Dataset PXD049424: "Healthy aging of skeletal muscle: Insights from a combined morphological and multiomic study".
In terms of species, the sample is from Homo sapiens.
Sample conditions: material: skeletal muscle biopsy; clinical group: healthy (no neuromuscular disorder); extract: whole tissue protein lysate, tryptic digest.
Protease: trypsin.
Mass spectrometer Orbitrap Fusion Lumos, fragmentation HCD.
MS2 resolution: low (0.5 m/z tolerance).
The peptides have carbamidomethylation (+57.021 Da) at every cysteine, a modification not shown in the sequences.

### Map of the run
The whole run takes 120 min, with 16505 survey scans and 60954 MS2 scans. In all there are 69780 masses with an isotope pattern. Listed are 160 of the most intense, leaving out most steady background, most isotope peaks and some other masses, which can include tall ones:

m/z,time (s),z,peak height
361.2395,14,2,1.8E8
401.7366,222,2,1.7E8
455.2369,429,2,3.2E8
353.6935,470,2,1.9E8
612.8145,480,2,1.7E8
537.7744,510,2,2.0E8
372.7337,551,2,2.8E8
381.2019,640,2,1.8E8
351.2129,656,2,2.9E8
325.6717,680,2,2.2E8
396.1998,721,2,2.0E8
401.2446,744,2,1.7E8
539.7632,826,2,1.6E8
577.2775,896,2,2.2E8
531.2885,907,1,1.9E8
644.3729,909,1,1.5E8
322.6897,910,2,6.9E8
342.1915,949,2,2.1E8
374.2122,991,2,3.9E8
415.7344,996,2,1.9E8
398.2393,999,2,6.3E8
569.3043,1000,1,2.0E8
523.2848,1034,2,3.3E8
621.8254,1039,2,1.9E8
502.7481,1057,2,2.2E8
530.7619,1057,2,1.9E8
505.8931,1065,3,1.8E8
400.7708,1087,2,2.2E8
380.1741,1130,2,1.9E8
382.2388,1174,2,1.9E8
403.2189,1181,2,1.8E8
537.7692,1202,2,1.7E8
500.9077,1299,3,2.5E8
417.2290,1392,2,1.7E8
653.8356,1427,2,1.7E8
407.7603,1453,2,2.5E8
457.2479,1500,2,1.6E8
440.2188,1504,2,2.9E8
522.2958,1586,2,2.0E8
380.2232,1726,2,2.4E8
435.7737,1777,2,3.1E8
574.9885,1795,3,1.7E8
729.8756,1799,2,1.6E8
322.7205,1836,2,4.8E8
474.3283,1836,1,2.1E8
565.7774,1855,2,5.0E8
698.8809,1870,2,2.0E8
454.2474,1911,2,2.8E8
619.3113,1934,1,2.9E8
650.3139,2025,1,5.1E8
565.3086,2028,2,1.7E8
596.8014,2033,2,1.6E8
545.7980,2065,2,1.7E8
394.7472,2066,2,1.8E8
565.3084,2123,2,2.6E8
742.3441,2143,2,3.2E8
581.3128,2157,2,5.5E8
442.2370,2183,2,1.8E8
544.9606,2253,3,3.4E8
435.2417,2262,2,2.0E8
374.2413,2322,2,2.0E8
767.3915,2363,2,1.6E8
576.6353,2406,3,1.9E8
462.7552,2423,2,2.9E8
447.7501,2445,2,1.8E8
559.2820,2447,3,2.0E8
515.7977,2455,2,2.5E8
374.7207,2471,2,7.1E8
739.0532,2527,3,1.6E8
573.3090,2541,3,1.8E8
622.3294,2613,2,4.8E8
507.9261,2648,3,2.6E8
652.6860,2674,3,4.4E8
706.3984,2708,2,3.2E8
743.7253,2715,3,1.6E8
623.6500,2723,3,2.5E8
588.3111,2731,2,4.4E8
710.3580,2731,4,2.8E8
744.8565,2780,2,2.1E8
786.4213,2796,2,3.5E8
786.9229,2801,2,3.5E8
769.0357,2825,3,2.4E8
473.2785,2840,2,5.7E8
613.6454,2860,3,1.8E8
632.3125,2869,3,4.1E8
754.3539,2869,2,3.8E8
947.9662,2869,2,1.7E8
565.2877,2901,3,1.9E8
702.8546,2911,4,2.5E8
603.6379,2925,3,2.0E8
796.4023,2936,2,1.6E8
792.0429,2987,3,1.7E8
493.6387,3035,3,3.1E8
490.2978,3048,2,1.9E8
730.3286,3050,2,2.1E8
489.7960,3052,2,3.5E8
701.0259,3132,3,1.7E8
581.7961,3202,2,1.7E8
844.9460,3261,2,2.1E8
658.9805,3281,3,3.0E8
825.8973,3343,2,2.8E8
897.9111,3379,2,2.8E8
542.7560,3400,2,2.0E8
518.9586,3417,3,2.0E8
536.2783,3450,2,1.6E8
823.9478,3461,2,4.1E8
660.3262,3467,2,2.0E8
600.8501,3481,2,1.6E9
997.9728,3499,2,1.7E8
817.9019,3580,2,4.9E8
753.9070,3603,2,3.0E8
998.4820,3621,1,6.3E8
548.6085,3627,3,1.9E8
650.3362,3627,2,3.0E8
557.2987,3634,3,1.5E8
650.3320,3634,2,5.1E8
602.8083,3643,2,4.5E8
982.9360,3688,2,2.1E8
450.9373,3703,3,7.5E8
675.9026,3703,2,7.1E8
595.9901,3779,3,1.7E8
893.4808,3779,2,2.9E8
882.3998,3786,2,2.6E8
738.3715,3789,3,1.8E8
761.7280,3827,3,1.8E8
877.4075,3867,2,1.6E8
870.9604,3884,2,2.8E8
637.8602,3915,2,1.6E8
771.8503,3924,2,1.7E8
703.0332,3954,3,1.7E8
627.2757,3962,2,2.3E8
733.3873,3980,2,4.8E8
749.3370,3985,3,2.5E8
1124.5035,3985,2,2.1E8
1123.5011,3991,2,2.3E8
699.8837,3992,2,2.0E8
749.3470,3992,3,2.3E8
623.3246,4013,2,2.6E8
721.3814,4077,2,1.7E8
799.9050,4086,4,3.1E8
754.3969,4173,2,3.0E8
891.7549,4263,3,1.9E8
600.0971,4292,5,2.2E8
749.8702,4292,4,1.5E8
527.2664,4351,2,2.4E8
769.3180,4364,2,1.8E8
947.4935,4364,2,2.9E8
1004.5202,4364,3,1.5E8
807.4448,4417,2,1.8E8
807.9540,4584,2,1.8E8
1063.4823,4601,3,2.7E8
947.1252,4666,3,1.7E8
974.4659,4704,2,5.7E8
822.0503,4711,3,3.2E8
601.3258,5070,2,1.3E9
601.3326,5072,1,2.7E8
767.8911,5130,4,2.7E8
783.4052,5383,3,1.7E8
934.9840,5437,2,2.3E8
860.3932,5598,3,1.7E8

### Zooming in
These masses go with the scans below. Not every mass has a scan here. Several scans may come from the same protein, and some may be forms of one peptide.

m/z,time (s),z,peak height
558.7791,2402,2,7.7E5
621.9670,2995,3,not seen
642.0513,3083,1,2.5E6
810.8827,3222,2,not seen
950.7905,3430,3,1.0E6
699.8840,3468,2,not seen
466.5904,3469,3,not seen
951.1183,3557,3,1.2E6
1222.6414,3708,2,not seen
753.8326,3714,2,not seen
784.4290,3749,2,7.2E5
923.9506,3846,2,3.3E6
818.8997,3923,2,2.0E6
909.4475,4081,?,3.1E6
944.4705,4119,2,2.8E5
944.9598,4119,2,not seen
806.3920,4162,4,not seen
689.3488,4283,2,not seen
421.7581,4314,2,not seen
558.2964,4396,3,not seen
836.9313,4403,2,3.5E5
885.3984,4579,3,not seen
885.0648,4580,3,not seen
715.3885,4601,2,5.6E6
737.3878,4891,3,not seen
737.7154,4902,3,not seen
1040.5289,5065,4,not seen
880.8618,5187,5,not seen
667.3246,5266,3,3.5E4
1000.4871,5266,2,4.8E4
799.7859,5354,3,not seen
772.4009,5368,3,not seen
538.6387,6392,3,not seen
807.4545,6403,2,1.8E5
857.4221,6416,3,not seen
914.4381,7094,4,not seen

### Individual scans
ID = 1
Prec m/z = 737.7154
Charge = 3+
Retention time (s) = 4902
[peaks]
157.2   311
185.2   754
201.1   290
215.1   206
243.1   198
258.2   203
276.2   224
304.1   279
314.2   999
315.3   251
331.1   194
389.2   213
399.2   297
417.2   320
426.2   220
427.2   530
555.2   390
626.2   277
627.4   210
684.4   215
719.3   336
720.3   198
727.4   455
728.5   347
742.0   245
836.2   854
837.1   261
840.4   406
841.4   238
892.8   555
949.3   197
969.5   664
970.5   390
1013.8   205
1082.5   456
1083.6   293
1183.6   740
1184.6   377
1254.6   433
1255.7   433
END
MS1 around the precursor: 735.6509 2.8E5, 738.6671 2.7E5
Assignments: -
Best match: no reliable match

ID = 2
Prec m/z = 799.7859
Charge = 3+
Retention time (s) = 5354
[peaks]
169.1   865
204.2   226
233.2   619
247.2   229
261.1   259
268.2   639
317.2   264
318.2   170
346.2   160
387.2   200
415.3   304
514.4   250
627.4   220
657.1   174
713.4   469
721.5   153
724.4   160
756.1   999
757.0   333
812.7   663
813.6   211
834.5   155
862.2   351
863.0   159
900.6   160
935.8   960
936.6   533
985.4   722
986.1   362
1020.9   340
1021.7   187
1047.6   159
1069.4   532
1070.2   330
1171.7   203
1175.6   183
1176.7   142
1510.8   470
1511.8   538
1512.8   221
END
Assignments: y2 at 204.2, y3 at 317.2, y6 at 721.5, y7 at 834.5, y9 at 1047.6, y10 at 1175.6, y11^2+ at 657.1, y13 at 1510.8, y13^2+ at 756.1, y14^2+ at 812.7, y15^2+ at 862.2, y16^2+ at 935.8, y17^2+ at 985.4, y18^2+ at 1020.9, y19^2+ at 1069.4, y19^3+ at 713.4, b2 at 261.1, a2 at 233.2, y10 isotope at 1176.7, y13 isotope at 1511.8
Best match: LFPAVFVLPTHQNVIQFELGK
Probability: 99%
Protein: Ryanodine receptor 1 (RYR1, P21817)

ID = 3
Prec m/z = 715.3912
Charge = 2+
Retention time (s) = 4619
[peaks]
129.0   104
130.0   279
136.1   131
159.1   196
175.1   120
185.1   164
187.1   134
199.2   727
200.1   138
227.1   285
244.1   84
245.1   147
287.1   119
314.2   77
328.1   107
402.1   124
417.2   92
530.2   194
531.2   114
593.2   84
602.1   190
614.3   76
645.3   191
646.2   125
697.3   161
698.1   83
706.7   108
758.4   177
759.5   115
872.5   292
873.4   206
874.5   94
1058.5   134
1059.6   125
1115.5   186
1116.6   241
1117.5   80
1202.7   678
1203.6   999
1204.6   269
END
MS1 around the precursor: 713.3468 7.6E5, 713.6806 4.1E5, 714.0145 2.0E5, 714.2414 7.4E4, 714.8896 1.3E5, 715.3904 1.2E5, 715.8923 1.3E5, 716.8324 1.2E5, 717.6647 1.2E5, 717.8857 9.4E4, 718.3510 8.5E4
Assignments: y1 at 175.1, y3 at 417.2, y5 at 645.3, y6 at 758.4, y7 at 873.4, y8 at 1059.6, y9 at 1116.6, y10 at 1203.6, b2 at 227.1, b3 at 314.2, y2-NH3 at 287.1, a2 at 199.2, a8 at 872.5, y4 or y8^2+ at 530.2, p-H2O^2+ at 706.7, W immonium at 159.1, y7 isotope at 874.5, y9 isotope at 1117.5, y10 isotope at 1204.6
Best match: LISGWN[Deamidated]IDILER
Probability: 75%
Other possibilities: LISGWNIDILER via the M+1 peak 15%
The 1 Da shift has two readings: isotope or deamidation.
Protein: Myomesin-3 (MYOM3, Q5VTT5)

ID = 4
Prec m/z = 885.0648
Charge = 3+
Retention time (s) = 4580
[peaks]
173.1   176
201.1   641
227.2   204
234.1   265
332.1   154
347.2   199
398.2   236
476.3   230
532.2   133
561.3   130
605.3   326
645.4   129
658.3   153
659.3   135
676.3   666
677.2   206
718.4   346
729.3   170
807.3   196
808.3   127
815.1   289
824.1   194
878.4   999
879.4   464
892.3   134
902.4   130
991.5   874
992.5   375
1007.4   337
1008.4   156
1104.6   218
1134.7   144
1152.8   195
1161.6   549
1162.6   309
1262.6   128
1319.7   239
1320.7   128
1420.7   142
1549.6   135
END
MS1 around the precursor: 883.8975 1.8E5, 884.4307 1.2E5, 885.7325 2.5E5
Assignments: y2 at 234.1, y3 at 347.2, y4 at 476.3, y5 at 605.3, y6 at 718.4, y7 at 878.4, y8 at 991.5, y9 at 1104.6, y10 at 1161.6, y11 at 1262.6, y12 at 1319.7, y13 at 1420.7, y15^2+ at 824.1, b2 at 201.1, b3 at 332.1, b7 at 729.3, b8 at 892.3, b9 at 1007.4, b15 at 1549.6, y15-H2O^2+ at 815.1, a2 at 173.1, y7 isotope at 879.4, y8 isotope at 992.5, b9 isotope at 1008.4, y10 isotope at 1162.6, y12 isotope at 1320.7
Best match: AEMPDGQYDPETGTGLLCIEELSK
Probability: 90%
Protein: Myomesin-3 (MYOM3, Q5VTT5)

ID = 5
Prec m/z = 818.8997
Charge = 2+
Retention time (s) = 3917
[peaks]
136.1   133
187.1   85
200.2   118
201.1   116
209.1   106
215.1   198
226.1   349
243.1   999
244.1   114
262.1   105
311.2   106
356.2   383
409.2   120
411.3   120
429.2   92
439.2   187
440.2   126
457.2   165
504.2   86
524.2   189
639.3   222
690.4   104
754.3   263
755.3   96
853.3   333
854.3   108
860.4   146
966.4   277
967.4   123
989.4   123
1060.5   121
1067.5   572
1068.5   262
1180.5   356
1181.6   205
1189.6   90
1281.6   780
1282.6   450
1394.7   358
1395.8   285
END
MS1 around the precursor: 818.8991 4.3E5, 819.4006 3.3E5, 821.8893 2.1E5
Assignments: y2 at 262.1, y3 at 409.2, y4 at 524.2, y5 at 639.3, y6 at 754.3, y7 at 853.3, y8 at 966.4, y9 at 1067.5, y10 at 1180.5, y11 at 1281.6, y12 at 1394.7, b2 at 243.1, b3 at 356.2, b4 at 457.2, b2-NH3 at 226.1, b4-H2O at 439.2, a2 at 215.1, a4 at 429.2, y6 isotope at 755.3, y7 isotope at 854.3, y8 isotope at 967.4, y9 isotope at 1068.5, y10 isotope at 1181.6, y11 isotope at 1282.6, y12 isotope at 1395.8
Best match: NQITLTLVDDDFDK
Probability: 90%
Protein: Myomesin-3 (MYOM3, Q5VTT5)

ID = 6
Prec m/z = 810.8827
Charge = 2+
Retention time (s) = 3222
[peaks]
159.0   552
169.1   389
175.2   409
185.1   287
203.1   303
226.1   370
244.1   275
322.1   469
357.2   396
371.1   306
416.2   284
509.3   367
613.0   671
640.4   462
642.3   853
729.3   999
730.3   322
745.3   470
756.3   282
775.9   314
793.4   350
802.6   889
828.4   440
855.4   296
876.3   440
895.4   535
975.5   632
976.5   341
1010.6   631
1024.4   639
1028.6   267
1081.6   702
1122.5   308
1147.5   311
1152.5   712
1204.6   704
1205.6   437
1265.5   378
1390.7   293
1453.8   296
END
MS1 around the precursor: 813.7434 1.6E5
Assignments: y1 at 175.2, y6 at 642.3, y7 at 729.3, y8 at 828.4, y9 at 975.5, y11 at 1147.5, y12 at 1204.6, y13 at 1390.7, y14^2+ at 745.3, b7 at 793.4, a2 at 203.1, W immonium at 159.0, y7 isotope at 730.3, y9 isotope at 976.5, y12 isotope at 1205.6
Best match: MVWGGDFVSPGQQGR
Probability: 99%
Protein: Ryanodine receptor 1 (RYR1, P21817)

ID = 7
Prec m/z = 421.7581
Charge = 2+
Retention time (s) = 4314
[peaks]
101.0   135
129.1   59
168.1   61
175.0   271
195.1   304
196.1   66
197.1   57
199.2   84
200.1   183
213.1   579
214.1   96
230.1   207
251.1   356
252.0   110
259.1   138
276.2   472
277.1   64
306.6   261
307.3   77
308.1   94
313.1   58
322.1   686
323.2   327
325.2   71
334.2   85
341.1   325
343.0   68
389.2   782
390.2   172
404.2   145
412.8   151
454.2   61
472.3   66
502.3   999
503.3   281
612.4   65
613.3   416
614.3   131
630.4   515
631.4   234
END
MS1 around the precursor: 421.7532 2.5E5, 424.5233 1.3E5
Assignments: -
Best match: unassigned

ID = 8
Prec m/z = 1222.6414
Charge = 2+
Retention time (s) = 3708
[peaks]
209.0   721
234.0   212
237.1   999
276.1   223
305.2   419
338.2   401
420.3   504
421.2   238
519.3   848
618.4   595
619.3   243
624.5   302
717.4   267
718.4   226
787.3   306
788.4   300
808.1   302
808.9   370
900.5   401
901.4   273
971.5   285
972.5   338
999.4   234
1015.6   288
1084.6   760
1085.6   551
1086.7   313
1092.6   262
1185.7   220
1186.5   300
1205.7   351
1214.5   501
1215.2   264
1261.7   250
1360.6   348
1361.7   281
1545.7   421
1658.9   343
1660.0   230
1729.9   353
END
Assignments: y2 at 234.0, y3 at 305.2, y4 at 420.3, y5 at 519.3, y6 at 618.4, y7 at 717.4, y10 at 1015.6, y13 at 1360.6, b2 at 237.1, b3 at 338.2, b6 at 624.5, b7 at 787.3, b8 at 900.5, b9 at 971.5, b10 at 1084.6, b11 at 1185.7, b15^2+ at 808.1, a2 at 209.0, p-NH3^2+ at 1214.5, y6 isotope at 619.3, b8 isotope at 901.4, b10 isotope at 1085.6, y13 isotope at 1361.7
Best match: HVTTGQYLALTEDQGLVVVDASK
Probability: 99%
Protein: Ryanodine receptor 1 (RYR1, P21817)

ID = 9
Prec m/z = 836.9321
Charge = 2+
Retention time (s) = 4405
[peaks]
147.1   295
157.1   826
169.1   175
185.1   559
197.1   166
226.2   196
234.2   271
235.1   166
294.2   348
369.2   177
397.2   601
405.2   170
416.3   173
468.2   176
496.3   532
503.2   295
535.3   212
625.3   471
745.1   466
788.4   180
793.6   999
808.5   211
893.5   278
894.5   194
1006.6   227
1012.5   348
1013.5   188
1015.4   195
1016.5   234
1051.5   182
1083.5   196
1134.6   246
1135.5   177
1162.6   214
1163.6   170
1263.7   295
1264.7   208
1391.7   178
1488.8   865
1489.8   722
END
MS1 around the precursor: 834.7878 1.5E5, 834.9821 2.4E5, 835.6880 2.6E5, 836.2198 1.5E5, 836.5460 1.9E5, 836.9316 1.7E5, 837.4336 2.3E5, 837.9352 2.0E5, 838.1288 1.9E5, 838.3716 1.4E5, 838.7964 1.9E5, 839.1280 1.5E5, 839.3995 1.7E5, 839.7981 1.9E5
Assignments: y1 at 147.1, y2 at 294.2, y4 at 535.3, y7 at 893.5, y8 at 1006.6, y9 at 1134.6, y10 at 1263.7, y11 at 1391.7, y12 at 1488.8, y12^2+ at 745.1, y13^2+ at 793.6, b2 at 185.1, y3-NH3 at 405.2, a2 at 157.1, y9 isotope at 1135.5, y10 isotope at 1264.7, y12 isotope at 1489.8
Best match: SPPQEQINMLLQFK
Probability: 90%
Protein: Ryanodine receptor 1 (RYR1, P21817)

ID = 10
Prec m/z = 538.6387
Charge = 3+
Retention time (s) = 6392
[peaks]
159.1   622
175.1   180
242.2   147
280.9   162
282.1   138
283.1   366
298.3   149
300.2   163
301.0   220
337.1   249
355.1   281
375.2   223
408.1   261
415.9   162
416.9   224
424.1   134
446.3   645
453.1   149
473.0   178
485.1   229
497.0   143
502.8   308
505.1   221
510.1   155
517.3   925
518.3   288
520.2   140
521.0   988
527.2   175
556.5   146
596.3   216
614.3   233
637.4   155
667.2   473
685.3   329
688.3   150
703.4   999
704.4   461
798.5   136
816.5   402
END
Assignments: y1 at 175.1, y3 at 375.2, y4 at 446.3, y5 at 517.3, y6 at 703.4, y7 at 816.5, b7 at 614.3, b8 at 685.3, b4-H2O at 355.1, b7-H2O at 596.3, b9 or y7-H2O at 798.5, W immonium at 159.1, y5 isotope at 518.3, y6 isotope at 704.4
Best match: EAATAVAALLWAAVTR
Probability: 99%
Protein: Ryanodine receptor 1 (RYR1, P21817)

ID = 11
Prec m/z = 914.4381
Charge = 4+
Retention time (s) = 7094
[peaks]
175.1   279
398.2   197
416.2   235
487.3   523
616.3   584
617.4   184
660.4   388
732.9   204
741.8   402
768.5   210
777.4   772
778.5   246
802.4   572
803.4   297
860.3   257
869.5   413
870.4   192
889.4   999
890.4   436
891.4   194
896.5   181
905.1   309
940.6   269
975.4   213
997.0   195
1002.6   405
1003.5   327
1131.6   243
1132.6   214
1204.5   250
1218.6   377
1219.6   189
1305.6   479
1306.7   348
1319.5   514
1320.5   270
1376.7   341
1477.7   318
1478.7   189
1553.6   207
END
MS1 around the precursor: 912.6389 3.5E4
Assignments: y3 at 416.2, y4 at 487.3, y5 at 616.3, y6 at 802.4, y7 at 889.4, y8 at 1002.6, y9 at 1131.6, y10 at 1218.6, y11 at 1305.6, y12 at 1376.7, y13 at 1477.7, b8 at 975.4, b11 at 1204.5, b12 at 1319.5, b12^2+ at 660.4, b13^2+ at 741.8, b14 at 1553.6, b14^2+ at 777.4, b16^2+ at 869.5, b17^2+ at 905.1, b18^2+ at 940.6, b19^2+ at 997.0, y3-H2O at 398.2, b13-H2O^2+ at 732.9, b14-H2O^2+ at 768.5, b16-H2O^2+ at 860.3, y1 or b2 at 175.1, y5 isotope at 617.4, y6 isotope at 803.4, y7 isotope at 890.4, y8 isotope at 1003.5, y9 isotope at 1132.6, y10 isotope at 1219.6, y11 isotope at 1306.7, b12 isotope at 1320.5, y13 isotope at 1478.7
Best match: SSEEEHEFSAADYALAAALALTASSELSWEAQLR via the M+1 peak
Probability: 99%
Protein: Myomesin-3 (MYOM3, Q5VTT5)

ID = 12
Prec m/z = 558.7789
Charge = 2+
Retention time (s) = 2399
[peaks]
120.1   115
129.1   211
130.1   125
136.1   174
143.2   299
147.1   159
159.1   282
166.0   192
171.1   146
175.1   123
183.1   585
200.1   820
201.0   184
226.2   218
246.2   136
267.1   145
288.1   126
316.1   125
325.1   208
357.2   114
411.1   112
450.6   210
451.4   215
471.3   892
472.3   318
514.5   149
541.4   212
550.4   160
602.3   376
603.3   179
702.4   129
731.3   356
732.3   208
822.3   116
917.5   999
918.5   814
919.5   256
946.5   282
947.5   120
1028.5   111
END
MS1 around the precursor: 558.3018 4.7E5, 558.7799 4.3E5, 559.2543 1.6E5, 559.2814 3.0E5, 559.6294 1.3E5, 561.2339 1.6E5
Assignments: y1 at 147.1, y2 at 246.2, y4 at 471.3, y5 at 602.3, y6 at 731.3, y7 at 917.5, b2 at 200.1, y1-H2O at 129.1, y8-NH3 at 1028.5, y8-H2O^2+ at 514.5, b2-NH3 at 183.1, y3-NH3 or y6-H2O^2+ at 357.2, W immonium at 159.1, y4 isotope at 472.3, y5 isotope at 603.3, y6 isotope at 732.3
Best match: AQWEMPQVK
Probability: 99%
Protein: Ryanodine receptor 1 (RYR1, P21817)

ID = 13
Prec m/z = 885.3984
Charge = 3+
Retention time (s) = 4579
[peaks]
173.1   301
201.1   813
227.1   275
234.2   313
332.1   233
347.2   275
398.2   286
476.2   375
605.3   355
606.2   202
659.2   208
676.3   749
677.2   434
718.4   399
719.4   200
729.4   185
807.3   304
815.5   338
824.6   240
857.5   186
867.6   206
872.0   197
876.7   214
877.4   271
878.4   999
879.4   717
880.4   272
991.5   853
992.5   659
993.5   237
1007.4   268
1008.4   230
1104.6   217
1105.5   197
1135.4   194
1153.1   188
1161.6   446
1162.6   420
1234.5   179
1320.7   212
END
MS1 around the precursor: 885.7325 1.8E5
Assignments: -
Best match: no peptide assigned

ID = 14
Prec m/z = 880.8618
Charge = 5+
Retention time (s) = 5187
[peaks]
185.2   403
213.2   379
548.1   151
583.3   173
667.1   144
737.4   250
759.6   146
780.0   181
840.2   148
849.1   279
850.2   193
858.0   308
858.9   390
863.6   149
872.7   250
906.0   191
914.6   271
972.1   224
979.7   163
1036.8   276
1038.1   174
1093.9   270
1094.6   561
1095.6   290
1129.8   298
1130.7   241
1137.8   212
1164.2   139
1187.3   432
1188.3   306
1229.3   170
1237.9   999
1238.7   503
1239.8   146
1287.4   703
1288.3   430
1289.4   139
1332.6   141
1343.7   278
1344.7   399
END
Assignments: y6 at 759.6, y11 at 1332.6, y11^2+ at 667.1, y17^2+ at 972.1, y18^2+ at 1036.8, y19^2+ at 1093.9, y20^2+ at 1129.8, y21^2+ at 1187.3, y22^2+ at 1237.9, y23^3+ at 858.9, b2 at 213.2, b5 at 583.3, b7 at 737.4, b9 at 979.7, b10 at 1094.6, b10^2+ at 548.1, a2 at 185.2, b16^2+ or y15^2+ at 858.0, b17^2+ or y16^2+ at 914.6, y23^2+ or b24^2+ at 1287.4, y24^2+ or b25^2+ at 1343.7, b10 isotope at 1095.6
Best match: VILKEPGLEDLGTYSVIVTDADEDISASHTLTEEELEKLK
Probability: 90%
Protein: Myomesin-3 (MYOM3, Q5VTT5)

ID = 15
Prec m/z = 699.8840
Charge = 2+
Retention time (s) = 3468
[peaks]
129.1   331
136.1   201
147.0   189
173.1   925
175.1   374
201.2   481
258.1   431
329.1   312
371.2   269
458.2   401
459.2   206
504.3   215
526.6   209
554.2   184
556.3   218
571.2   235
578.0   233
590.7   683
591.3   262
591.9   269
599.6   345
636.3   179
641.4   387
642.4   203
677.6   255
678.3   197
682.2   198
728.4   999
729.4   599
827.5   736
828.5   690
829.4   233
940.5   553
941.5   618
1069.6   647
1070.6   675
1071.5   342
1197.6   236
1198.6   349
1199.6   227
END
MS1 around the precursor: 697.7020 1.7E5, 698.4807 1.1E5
Assignments: y1 at 175.1, y4 at 504.3, y5 at 641.4, y6 at 728.4, y7 at 827.5, y8 at 940.5, y9 at 1069.6, y10 at 1197.6, y10^2+ at 599.6, b2 at 201.2, b3 at 329.1, b4 at 458.2, b5 at 571.2, b5-NH3 at 554.2, a2 at 173.1, y5 isotope at 642.4, y6 isotope at 729.4
Best match: SLQELVSHMVVR via the M+1 peak
Probability: 99%
Protein: Ryanodine receptor 1 (RYR1, P21817)

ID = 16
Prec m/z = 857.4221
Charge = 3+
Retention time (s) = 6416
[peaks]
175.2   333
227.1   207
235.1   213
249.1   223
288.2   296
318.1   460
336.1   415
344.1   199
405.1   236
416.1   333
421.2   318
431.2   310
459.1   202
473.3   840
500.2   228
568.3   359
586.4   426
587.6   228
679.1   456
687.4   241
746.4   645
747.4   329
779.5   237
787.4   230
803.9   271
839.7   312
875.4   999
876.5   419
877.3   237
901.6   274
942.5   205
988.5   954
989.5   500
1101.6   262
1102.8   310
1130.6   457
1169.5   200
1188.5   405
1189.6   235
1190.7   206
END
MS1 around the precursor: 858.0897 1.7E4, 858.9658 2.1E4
Assignments: y1 at 175.2, y2 at 288.2, y3 at 416.1, y4 at 473.3, y5 at 586.4, y6 at 746.4, y7 at 875.4, y8 at 988.5, y9 at 1101.6, y10 at 1188.5, b2 at 235.1, b3 at 336.1, y6 isotope at 747.4, y7 isotope at 876.5, y8 isotope at 989.5, y10 isotope at 1189.6
Best match: AYTISPSSVEDTMSLLECLGQIR
Probability: 99%
Protein: Ryanodine receptor 1 (RYR1, P21817)

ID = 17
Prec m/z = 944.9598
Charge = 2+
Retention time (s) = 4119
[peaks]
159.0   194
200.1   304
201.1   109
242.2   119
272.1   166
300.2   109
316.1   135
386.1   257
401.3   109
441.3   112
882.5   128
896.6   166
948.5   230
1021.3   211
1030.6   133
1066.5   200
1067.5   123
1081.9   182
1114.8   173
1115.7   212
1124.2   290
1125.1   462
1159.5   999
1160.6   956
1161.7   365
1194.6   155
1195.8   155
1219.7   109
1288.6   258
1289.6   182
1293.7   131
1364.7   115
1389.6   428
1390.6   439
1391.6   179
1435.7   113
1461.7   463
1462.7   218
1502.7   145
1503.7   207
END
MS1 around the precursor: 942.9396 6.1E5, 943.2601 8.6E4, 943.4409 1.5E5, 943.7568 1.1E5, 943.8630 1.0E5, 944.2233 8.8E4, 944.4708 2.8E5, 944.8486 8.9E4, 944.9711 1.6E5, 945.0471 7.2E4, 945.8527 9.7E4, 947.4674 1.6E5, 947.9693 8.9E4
Assignments: y8 at 948.5, y10 at 1160.6, y11 at 1289.6, y12 at 1390.6, y13 at 1503.7, b2 at 200.1, b3 at 386.1, W immonium at 159.0, y10 isotope at 1161.7, y12 isotope at 1391.6
Best match: AQWLTEPN[Deamidated]PSAEELFR
Probability: 65%
Other possibilities: AQWLTEPNPSAEELFR via the M+1 peak 15%
The 1 Da shift has two readings: isotope or deamidation.
Protein: Ryanodine receptor 1 (RYR1, P21817), if the peptide is right

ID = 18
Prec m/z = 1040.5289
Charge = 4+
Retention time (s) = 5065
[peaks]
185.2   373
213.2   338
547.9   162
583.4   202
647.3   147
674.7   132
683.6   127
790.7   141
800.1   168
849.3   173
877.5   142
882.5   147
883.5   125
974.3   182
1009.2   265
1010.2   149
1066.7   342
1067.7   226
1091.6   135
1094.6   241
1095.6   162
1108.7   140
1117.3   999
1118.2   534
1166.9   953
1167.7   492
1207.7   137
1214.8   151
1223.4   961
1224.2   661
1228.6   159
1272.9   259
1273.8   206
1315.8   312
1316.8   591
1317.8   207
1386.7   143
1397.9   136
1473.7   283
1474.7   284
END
Compared with scan 14, the neutral mass is about 241.19 Da lighter. Shared peaks include that scan's b2, b5, b10 and b10^2+. Moved by the same mass, divided by the ion's charge: that scan's y11 to 1091.6 (y9 here), y20^2+ to 1009.2 (y18^2+ here), y21^2+ to 1066.7 (y19^2+ here), y22^2+ to 1117.3 (y20^2+ here).
Assignments: y5 at 647.3, y7 at 877.5, y9 at 1091.6, y10 at 1228.6, y12 at 1386.7, y13 at 1473.7, y18^2+ at 1009.2, y19^2+ at 1066.7, y20^2+ at 1117.3, y21^2+ at 1166.9, y22^2+ at 1223.4, y23^2+ at 1272.9, y25^2+ at 1397.9, b2 at 213.2, b5 at 583.4, b10 at 1094.6, b10^2+ at 547.9, b11 at 1207.7, b13^2+ at 683.6, a2 at 185.2, b34^3+ or y22-NH3^2+ at 1214.8, y11 or y24^2+ at 1315.8, b10 isotope at 1095.6, y13 isotope at 1474.7
Best match: VILKEPGLEDLGTYSVIVTDADEDISASHTLTEEELEK
Probability: 90%
Protein: Myomesin-3 (MYOM3, Q5VTT5)

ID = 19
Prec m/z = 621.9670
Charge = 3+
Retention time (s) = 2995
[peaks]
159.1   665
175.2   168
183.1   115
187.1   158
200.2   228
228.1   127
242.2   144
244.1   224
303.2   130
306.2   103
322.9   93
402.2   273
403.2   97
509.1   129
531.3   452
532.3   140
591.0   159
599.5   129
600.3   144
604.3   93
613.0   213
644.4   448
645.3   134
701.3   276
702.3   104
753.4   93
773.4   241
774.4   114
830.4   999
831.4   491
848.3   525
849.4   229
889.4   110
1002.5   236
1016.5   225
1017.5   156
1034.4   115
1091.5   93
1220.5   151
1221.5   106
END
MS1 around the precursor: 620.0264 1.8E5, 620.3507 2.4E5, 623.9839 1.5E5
Assignments: y1 at 175.2, y2 at 303.2, y3 at 402.2, y4 at 531.3, y5 at 644.4, y5^2+ at 322.9, y6 at 773.4, y7 at 830.4, y8 at 1016.5, b7 at 701.3, b8 at 848.3, b9 at 1034.4, b10 at 1091.5, b11 at 1220.5, y8^2+ or b9-H2O^2+ at 509.1, W immonium at 159.1, y3 isotope at 403.2, y4 isotope at 532.3, y5 isotope at 645.3, b7 isotope at 702.3, y6 isotope at 774.4, y7 isotope at 831.4, b8 isotope at 849.4, y8 isotope at 1017.5, b11 isotope at 1221.5
Best match: KEEAGGEFWGELEVQR
Probability: 99%
Protein: Ryanodine receptor 1 (RYR1, P21817)

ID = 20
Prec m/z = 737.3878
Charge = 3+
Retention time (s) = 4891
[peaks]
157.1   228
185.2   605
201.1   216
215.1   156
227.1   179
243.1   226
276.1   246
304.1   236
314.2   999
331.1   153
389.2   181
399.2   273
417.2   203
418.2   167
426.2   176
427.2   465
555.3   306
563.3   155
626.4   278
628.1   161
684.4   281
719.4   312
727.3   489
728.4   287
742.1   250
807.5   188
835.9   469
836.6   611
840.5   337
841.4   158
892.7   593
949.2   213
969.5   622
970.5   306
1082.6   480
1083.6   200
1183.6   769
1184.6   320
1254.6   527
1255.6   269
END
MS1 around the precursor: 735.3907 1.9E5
Assignments: y2 at 304.1, y3 at 418.2, y4 at 555.3, y5 at 626.4, y6 at 727.3, y7 at 840.5, y8 at 969.5, y9 at 1082.6, y10 at 1183.6, y11 at 1254.6, y11^2+ at 628.1, y12^2+ at 684.4, y13^2+ at 742.1, y14^2+ at 807.5, y15^2+ at 835.9, y16^2+ at 892.7, y17^2+ at 949.2, b2 at 185.2, b3 at 314.2, b4 at 427.2, a4 at 399.2, a2 or y1-H2O at 157.1, y7 isotope at 841.4, y8 isotope at 970.5, y9 isotope at 1083.6, y10 isotope at 1184.6, y11 isotope at 1255.6
Best match: IAELLGMDLATLEITAHNER
Probability: 99%
Protein: Ryanodine receptor 1 (RYR1, P21817)

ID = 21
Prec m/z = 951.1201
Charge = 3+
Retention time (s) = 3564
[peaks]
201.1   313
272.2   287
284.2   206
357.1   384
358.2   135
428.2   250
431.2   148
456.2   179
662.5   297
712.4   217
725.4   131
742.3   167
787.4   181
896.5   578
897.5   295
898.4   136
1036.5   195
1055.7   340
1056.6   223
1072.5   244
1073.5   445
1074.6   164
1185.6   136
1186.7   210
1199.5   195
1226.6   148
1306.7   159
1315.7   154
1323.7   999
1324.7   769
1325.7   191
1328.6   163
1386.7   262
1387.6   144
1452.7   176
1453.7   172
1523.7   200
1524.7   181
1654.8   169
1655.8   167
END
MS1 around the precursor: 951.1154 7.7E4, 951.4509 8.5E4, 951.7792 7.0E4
Assignments: y2 at 284.2, y3 at 431.2, y6 at 712.4, y8 at 896.5, y11 at 1226.6, y12 at 1323.7, y12^2+ at 662.5, y13 at 1452.7, y14 at 1523.7, y15 at 1654.8, y19^2+ at 1055.7, b2 at 201.1, b3 at 272.2, b7 at 742.3, b12 at 1328.6, y12-NH3 at 1306.7, b7-NH3 at 725.4, y6^2+ or a4 at 357.1, y8 isotope at 897.5, y12 isotope at 1324.7, y13 isotope at 1453.7, y14 isotope at 1524.7, y15 isotope at 1655.8
Best match: EAALN[Deamidated]NQPMQVMAEPSNEPSPALFHK
Probability: 35%
Other possibilities: EAALNNQ[Deamidated]PMQVMAEPSNEPSPALFHK 30%; EAALNN[Deamidated]QPMQVMAEPSNEPSPALFHK 20%; EAALNNQPMQVMAEPSNEPSPALFHK via the M+1 peak 5%
Protein: Histone-lysine N-methyltransferase SMYD1 (SMYD1, Q8NB12)

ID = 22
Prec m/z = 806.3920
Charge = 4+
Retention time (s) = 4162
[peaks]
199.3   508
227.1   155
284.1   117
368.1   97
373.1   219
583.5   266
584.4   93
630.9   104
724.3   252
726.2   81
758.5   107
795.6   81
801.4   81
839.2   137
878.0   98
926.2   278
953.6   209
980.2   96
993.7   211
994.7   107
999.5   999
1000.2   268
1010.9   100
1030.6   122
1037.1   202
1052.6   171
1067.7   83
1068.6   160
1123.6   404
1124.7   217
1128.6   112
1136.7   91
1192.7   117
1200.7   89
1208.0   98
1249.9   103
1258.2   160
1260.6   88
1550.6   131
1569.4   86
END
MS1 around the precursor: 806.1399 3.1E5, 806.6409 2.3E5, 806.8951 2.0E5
Assignments: y3 at 373.1, y5 at 583.5, y8 at 953.6, y9 at 1052.6, y10 at 1123.6, y11 at 1260.6, y11^2+ at 630.9, y19^2+ at 1136.7, y20^3+ at 801.4, y23^3+ at 926.2, y25^3+ at 999.5, b2 at 227.1, b3 at 284.1, b20^2+ at 1192.7, a2 at 199.3, b18^3+ or y12^2+ at 724.3, y17^2+ or b26-H2O^3+ at 1010.9, y5 isotope at 584.4, y10 isotope at 1124.7
Best match: ILGYFLDQ[Deamidated]HDSEELDWHAVNQQPIPTR
Probability: 30%
Other possibilities: ILGYFLDQHDSEELDWHAVNQQPIPTR via the M+1 peak 20%
The 1 Da shift has two readings: isotope or deamidation.
Protein: Myomesin-3 (MYOM3, Q5VTT5), if the peptide is right

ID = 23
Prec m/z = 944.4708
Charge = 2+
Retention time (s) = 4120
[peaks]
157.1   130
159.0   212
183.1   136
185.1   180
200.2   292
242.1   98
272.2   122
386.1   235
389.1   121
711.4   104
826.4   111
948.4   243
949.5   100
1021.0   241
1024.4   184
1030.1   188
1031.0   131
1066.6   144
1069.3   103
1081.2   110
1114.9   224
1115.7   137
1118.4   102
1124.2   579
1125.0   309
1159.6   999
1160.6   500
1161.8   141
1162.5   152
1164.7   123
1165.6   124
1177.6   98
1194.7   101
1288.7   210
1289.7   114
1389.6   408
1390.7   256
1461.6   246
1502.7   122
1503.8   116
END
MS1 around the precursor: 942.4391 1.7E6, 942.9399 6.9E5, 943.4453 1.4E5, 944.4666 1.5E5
Assignments: y8 at 948.4, y10 at 1159.6, y11 at 1288.7, y12 at 1389.6, y13 at 1502.7, b2 at 200.2, b3 at 386.1, b7 at 826.4, b10 at 1124.2, y1-H2O at 157.1, b2-NH3 at 183.1, b6-H2O at 711.4, b11-H2O at 1177.6, W immonium at 159.0, y8 isotope at 949.5, y10 isotope at 1160.6, y11 isotope at 1289.7, y12 isotope at 1390.7, y13 isotope at 1503.8
Best match: AQWLTEPNPSAEELFR
Probability: 90%
Protein: Ryanodine receptor 1 (RYR1, P21817)

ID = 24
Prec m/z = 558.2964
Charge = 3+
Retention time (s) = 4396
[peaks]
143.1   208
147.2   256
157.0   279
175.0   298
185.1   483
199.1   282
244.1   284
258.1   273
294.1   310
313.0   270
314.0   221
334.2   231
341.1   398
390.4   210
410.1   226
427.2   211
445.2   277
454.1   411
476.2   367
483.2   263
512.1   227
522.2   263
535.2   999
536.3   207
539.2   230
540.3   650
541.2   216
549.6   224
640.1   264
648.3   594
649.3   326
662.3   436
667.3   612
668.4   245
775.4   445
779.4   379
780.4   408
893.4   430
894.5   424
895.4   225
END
Same neutral mass as scan 9, at another charge and at about the same time. Recurring here: scan 9's b2, y1, y2, y4 and y7.
Assignments: y1 at 147.2, y2 at 294.1, y4 at 535.2, y5 at 648.3, y6 at 779.4, y7 at 893.4, b2 at 185.1, b4 at 410.1, b5 at 539.2, b6 at 667.3, b6^2+ at 334.2, b7 at 780.4, b5-NH3 at 522.2, a2 at 157.0, y4 isotope at 536.3, y5 isotope at 649.3, b6 isotope at 668.4
Best match: SPPQEQINMLLQFK
Probability: 99%
Protein: Ryanodine receptor 1 (RYR1, P21817)

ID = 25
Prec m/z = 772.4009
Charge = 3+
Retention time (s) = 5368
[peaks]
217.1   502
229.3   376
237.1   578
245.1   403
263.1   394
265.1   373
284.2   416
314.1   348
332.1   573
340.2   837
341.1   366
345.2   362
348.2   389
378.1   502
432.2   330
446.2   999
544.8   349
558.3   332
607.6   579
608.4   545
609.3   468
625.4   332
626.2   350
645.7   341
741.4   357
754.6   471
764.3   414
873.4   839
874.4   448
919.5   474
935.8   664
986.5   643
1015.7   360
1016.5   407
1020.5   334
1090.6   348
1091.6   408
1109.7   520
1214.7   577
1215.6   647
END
Assignments: y4 at 432.2, y9 at 1016.5, y11 at 1214.7, y11^2+ at 607.6, b2 at 245.1, b6 at 625.4, a2 at 217.1, a3 at 314.1
Best match: MLPIGLNMCAPTDQDLITLAK
Probability: 90%
Protein: Ryanodine receptor 1 (RYR1, P21817)

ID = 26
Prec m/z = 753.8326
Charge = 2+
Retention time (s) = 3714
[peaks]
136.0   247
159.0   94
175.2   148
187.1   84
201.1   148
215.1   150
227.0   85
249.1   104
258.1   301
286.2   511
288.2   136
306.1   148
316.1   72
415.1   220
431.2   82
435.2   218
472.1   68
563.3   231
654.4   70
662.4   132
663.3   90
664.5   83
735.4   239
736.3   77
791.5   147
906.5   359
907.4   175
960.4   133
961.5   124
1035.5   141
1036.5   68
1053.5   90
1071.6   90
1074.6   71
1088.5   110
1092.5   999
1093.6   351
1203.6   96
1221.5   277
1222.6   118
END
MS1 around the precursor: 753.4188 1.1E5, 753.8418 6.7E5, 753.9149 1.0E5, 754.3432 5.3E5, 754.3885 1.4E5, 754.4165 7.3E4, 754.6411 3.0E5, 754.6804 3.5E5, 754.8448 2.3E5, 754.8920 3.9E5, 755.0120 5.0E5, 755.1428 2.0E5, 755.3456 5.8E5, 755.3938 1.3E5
Assignments: y1 at 175.2, y2 at 288.2, y3 at 435.2, y4 at 563.3, y5 at 662.4, y6 at 791.5, y7 at 906.5, y8 at 1035.5, y9 at 1092.5, y10 at 1221.5, b2 at 215.1, b3 at 286.2, b4 at 415.1, b5 at 472.1, y9-H2O at 1074.6, y10-H2O at 1203.6, a2 at 187.1, a3 at 258.1, y7 isotope at 907.4, y8 isotope at 1036.5, y9 isotope at 1093.6, y10 isotope at 1222.6
Best match: [Acetyl]-GDAEGEDEVQFLR
Probability: 90%
Protein: Ryanodine receptor 1 (RYR1, P21817)

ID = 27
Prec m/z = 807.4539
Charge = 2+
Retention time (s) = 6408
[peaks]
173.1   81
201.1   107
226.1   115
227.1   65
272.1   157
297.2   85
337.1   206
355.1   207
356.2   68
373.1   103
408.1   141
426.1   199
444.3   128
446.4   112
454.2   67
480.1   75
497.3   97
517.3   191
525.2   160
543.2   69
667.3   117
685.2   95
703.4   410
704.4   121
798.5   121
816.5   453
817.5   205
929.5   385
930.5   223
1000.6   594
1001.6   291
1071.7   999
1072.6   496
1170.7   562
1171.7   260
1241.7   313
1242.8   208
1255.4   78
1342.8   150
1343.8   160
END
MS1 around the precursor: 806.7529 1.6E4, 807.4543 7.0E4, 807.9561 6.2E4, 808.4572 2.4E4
Same neutral mass as scan 10, in a different charge state and at about the same time. The peaks in common include that scan's y4, y5, y6 and y7.
Assignments: y4 at 446.4, y5 at 517.3, y6 at 703.4, y7 at 816.5, y8 at 929.5, y9 at 1000.6, y10 at 1071.7, y11 at 1170.7, y12 at 1241.7, y13 at 1342.8, b2 at 201.1, b3 at 272.1, b4 at 373.1, b5 at 444.3, b6 at 543.2, b4-H2O at 355.1, b5-H2O at 426.1, b6-H2O at 525.2, b8-H2O at 667.3, a2 at 173.1, y6 isotope at 704.4, y7 isotope at 817.5, y8 isotope at 930.5, y9 isotope at 1001.6, y10 isotope at 1072.6, y11 isotope at 1171.7, y12 isotope at 1242.8
Best match: EAATAVAALLWAAVTR
Probability: 99%
Protein: Ryanodine receptor 1 (RYR1, P21817)

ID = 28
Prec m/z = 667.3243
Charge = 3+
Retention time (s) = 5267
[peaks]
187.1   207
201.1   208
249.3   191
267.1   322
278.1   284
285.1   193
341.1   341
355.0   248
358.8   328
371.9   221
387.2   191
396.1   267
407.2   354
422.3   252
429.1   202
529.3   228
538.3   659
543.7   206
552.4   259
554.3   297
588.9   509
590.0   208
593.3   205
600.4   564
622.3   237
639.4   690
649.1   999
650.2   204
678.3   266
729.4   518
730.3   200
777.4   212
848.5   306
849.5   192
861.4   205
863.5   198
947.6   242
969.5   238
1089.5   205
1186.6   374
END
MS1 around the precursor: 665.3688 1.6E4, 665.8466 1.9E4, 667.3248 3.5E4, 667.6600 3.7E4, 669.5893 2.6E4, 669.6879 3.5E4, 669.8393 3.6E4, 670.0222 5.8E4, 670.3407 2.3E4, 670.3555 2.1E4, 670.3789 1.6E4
Assignments: y4 at 529.3, y5 at 600.4, y6 at 729.4, y9 at 1089.5, y10 at 1186.6, b2 at 278.1, b3 at 407.2, b4 at 554.3, y6 isotope at 730.3
Best match: NYEFFLPDNMEALQIR
Probability: 99%
Protein: 6-phosphofructo-2-kinase/fructose-2,6-bisphosphatase 1 (PFKFB1, P16118)

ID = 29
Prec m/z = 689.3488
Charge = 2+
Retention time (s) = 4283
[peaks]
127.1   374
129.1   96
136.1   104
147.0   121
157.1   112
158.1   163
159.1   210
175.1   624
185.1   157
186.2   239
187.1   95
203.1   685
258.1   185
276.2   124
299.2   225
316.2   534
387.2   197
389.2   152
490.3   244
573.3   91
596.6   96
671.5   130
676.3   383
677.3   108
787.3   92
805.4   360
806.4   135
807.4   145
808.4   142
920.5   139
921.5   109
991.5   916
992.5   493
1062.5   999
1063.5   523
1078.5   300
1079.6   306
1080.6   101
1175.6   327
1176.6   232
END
Assignments: y1 at 147.0, y2 at 276.2, y3 at 389.2, y4 at 490.3, y5 at 676.3, y6 at 805.4, y7 at 991.5, y8 at 1062.5, y9 at 1175.6, b2 at 203.1, b3 at 316.2, b4 at 387.2, b5 at 573.3, y1-H2O at 129.1, y2-H2O at 258.1, y6-H2O at 787.3, b2-H2O at 185.1, a2 at 175.1, W immonium at 159.1, y5 isotope at 677.3, y6 isotope at 806.4, y7 isotope at 992.5, y8 isotope at 1063.5, y9 isotope at 1176.6
Best match: AMIAWEWTIEK
Probability: 99%
Protein: Ryanodine receptor 1 (RYR1, P21817)

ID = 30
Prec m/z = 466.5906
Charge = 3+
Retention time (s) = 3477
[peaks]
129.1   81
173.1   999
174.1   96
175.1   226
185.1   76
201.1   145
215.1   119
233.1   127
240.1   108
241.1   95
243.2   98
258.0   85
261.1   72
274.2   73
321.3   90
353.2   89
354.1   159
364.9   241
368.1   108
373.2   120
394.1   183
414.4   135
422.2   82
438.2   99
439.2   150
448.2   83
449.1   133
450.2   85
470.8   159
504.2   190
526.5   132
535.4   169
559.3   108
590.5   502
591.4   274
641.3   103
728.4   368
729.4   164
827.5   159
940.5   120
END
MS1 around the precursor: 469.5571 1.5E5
Assignments: y1 at 175.1, y2 at 274.2, y3 at 373.2, y4 at 504.2, y5 at 641.3, y5^2+ at 321.3, y6 at 728.4, y6^2+ at 364.9, y7 at 827.5, y7^2+ at 414.4, y8 at 940.5, y8^2+ at 470.8, y9^2+ at 535.4, b2 at 201.1, b8^2+ at 448.2, y9-H2O^2+ at 526.5, y10-H2O^2+ at 590.5, a2 at 173.1, y6 isotope at 729.4
Best match: SLQELVSHMVVR
Probability: 99%
Protein: Ryanodine receptor 1 (RYR1, P21817)

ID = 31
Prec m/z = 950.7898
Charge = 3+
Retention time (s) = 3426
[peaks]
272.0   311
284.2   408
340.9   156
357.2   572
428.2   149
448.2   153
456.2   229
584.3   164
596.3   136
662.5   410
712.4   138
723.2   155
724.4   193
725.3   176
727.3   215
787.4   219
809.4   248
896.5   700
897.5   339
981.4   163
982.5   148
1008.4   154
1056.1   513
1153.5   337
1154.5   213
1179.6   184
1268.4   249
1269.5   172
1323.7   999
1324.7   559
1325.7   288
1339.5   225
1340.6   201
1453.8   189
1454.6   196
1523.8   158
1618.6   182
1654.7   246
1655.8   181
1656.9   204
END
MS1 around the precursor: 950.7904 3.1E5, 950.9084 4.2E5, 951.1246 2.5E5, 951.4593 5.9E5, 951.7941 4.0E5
Assignments: y2 at 284.2, y6 at 712.4, y8 at 896.5, y12 at 1323.7, y12^2+ at 662.5, y13^2+ at 727.3, y14 at 1523.8, y15 at 1654.7, b3 at 272.0, y9-NH3 at 1008.4, b6-NH3 at 596.3, b7-NH3 at 724.4, b11-NH3 at 1179.6, a4 or y6^2+ at 357.2, y8 isotope at 897.5, y12 isotope at 1324.7, y15 isotope at 1655.8
Best match: EAALNNQPMQVMAEPSNEPSPALFHK
Probability: 90%
Protein: Histone-lysine N-methyltransferase SMYD1 (SMYD1, Q8NB12)

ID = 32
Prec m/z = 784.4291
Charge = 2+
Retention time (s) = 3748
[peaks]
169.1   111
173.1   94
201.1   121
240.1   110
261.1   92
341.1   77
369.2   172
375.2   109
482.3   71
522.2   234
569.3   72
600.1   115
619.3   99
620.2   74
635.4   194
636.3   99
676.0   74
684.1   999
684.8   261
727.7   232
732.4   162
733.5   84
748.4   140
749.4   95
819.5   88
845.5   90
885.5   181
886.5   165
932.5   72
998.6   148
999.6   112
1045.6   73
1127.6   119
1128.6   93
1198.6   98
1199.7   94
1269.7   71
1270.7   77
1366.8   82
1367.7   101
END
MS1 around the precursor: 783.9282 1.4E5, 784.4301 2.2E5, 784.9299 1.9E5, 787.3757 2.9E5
Assignments: y2 at 261.1, y3 at 375.2, y4 at 522.2, y5 at 635.4, y6 at 748.4, y7 at 885.5, y8 at 998.6, y9 at 1127.6, y10 at 1198.6, y10^2+ at 600.1, y11 at 1269.7, y12 at 1366.8, y12^2+ at 684.1, y13^2+ at 727.7, b2 at 201.1, b4 at 369.2, b6 at 569.3, b8 at 819.5, b9 at 932.5, b10 at 1045.6, a2 at 173.1, a4 at 341.1, y5 isotope at 636.3, y8 isotope at 999.6, y9 isotope at 1128.6
Best match: LSPAAELHLIFNNK via the M+1 peak
Probability: 80%
Protein: Myomesin-3 (MYOM3, Q5VTT5), if the peptide is right

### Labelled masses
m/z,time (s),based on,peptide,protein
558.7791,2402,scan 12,AQWEMPQVK,RYR1
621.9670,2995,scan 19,KEEAGGEFWGELEVQR,RYR1
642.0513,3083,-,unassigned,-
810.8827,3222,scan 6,MVWGGDFVSPGQQGR,RYR1
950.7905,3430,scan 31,EAALNNQPMQVMAEPSNEPSPALFHK,SMYD1
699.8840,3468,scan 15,SLQELVSHMVVR via the M+1 peak,RYR1
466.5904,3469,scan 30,SLQELVSHMVVR,RYR1
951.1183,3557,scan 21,EAALN[Deamidated]NQPMQVMAEPSNEPSPALFHK (modification uncertain),SMYD1
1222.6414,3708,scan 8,HVTTGQYLALTEDQGLVVVDASK,RYR1
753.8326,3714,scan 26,[Acetyl]-GDAEGEDEVQFLR,RYR1
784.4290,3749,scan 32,LSPAAELHLIFNNK via the M+1 peak (uncertain),"MYOM3, if the peptide is right"
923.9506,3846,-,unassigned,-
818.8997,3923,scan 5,NQITLTLVDDDFDK,MYOM3
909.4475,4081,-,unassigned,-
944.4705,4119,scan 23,AQWLTEPNPSAEELFR,RYR1
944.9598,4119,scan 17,AQWLTEPN[Deamidated]PSAEELFR (uncertain),"RYR1, if the peptide is right"
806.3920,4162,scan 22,ILGYFLDQ[Deamidated]HDSEELDWHAVNQQPIPTR (only a guess),"MYOM3, if the peptide is right"
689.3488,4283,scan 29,AMIAWEWTIEK,RYR1
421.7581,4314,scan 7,unassigned,-
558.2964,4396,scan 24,SPPQEQINMLLQFK,RYR1
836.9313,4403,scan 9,SPPQEQINMLLQFK,RYR1
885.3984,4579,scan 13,unassigned,-
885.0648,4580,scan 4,AEMPDGQYDPETGTGLLCIEELSK,MYOM3
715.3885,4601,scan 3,LISGWN[Deamidated]IDILER (uncertain),MYOM3
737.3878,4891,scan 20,IAELLGMDLATLEITAHNER,RYR1
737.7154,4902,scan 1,unassigned,-
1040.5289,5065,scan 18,VILKEPGLEDLGTYSVIVTDADEDISASHTLTEEELEK,MYOM3
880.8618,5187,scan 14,VILKEPGLEDLGTYSVIVTDADEDISASHTLTEEELEKLK,MYOM3
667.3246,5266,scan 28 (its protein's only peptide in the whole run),NYEFFLPDNMEALQIR,PFKFB1 (rests on one peptide)
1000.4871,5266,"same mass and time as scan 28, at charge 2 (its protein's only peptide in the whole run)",NYEFFLPDNMEALQIR,PFKFB1 (rests on one peptide)
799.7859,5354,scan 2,LFPAVFVLPTHQNVIQFELGK,RYR1
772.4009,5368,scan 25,MLPIGLNMCAPTDQDLITLAK,RYR1
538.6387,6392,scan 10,EAATAVAALLWAAVTR,RYR1
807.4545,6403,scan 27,EAATAVAALLWAAVTR,RYR1
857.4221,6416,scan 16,AYTISPSSVEDTMSLLECLGQIR,RYR1
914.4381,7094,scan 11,SSEEEHEFSAADYALAAALALTASSELSWEAQLR via the M+1 peak,MYOM3

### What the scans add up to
- Scans 2, 6, 8, 9, 10, 12, 15, 16, 19, 20, 23, 24, 25, 26, 27, 29 and 30: 14 peptides of Ryanodine receptor 1 (RYR1, P21817). These scans cover residues 2-14, 283-305, 1493-1507, 1547-1567, 2000-2013, 2093-2104, 2141-2163, 2815-2825, 3421-3436, 3517-3537, 4202-4210, 4327-4342, 4534-4549 and 4738-4757 of its 5038 residues. Scan 17 may belong here too.
- Scans 3, 4, 5, 11, 14 and 18: 6 peptides of Myomesin-3 (MYOM3, Q5VTT5). These scans cover residues 53-86, 956-995, 1008-1019, 1089-1102 and 1158-1181 of its 1437 residues. Scans 22 and 32 may belong here too.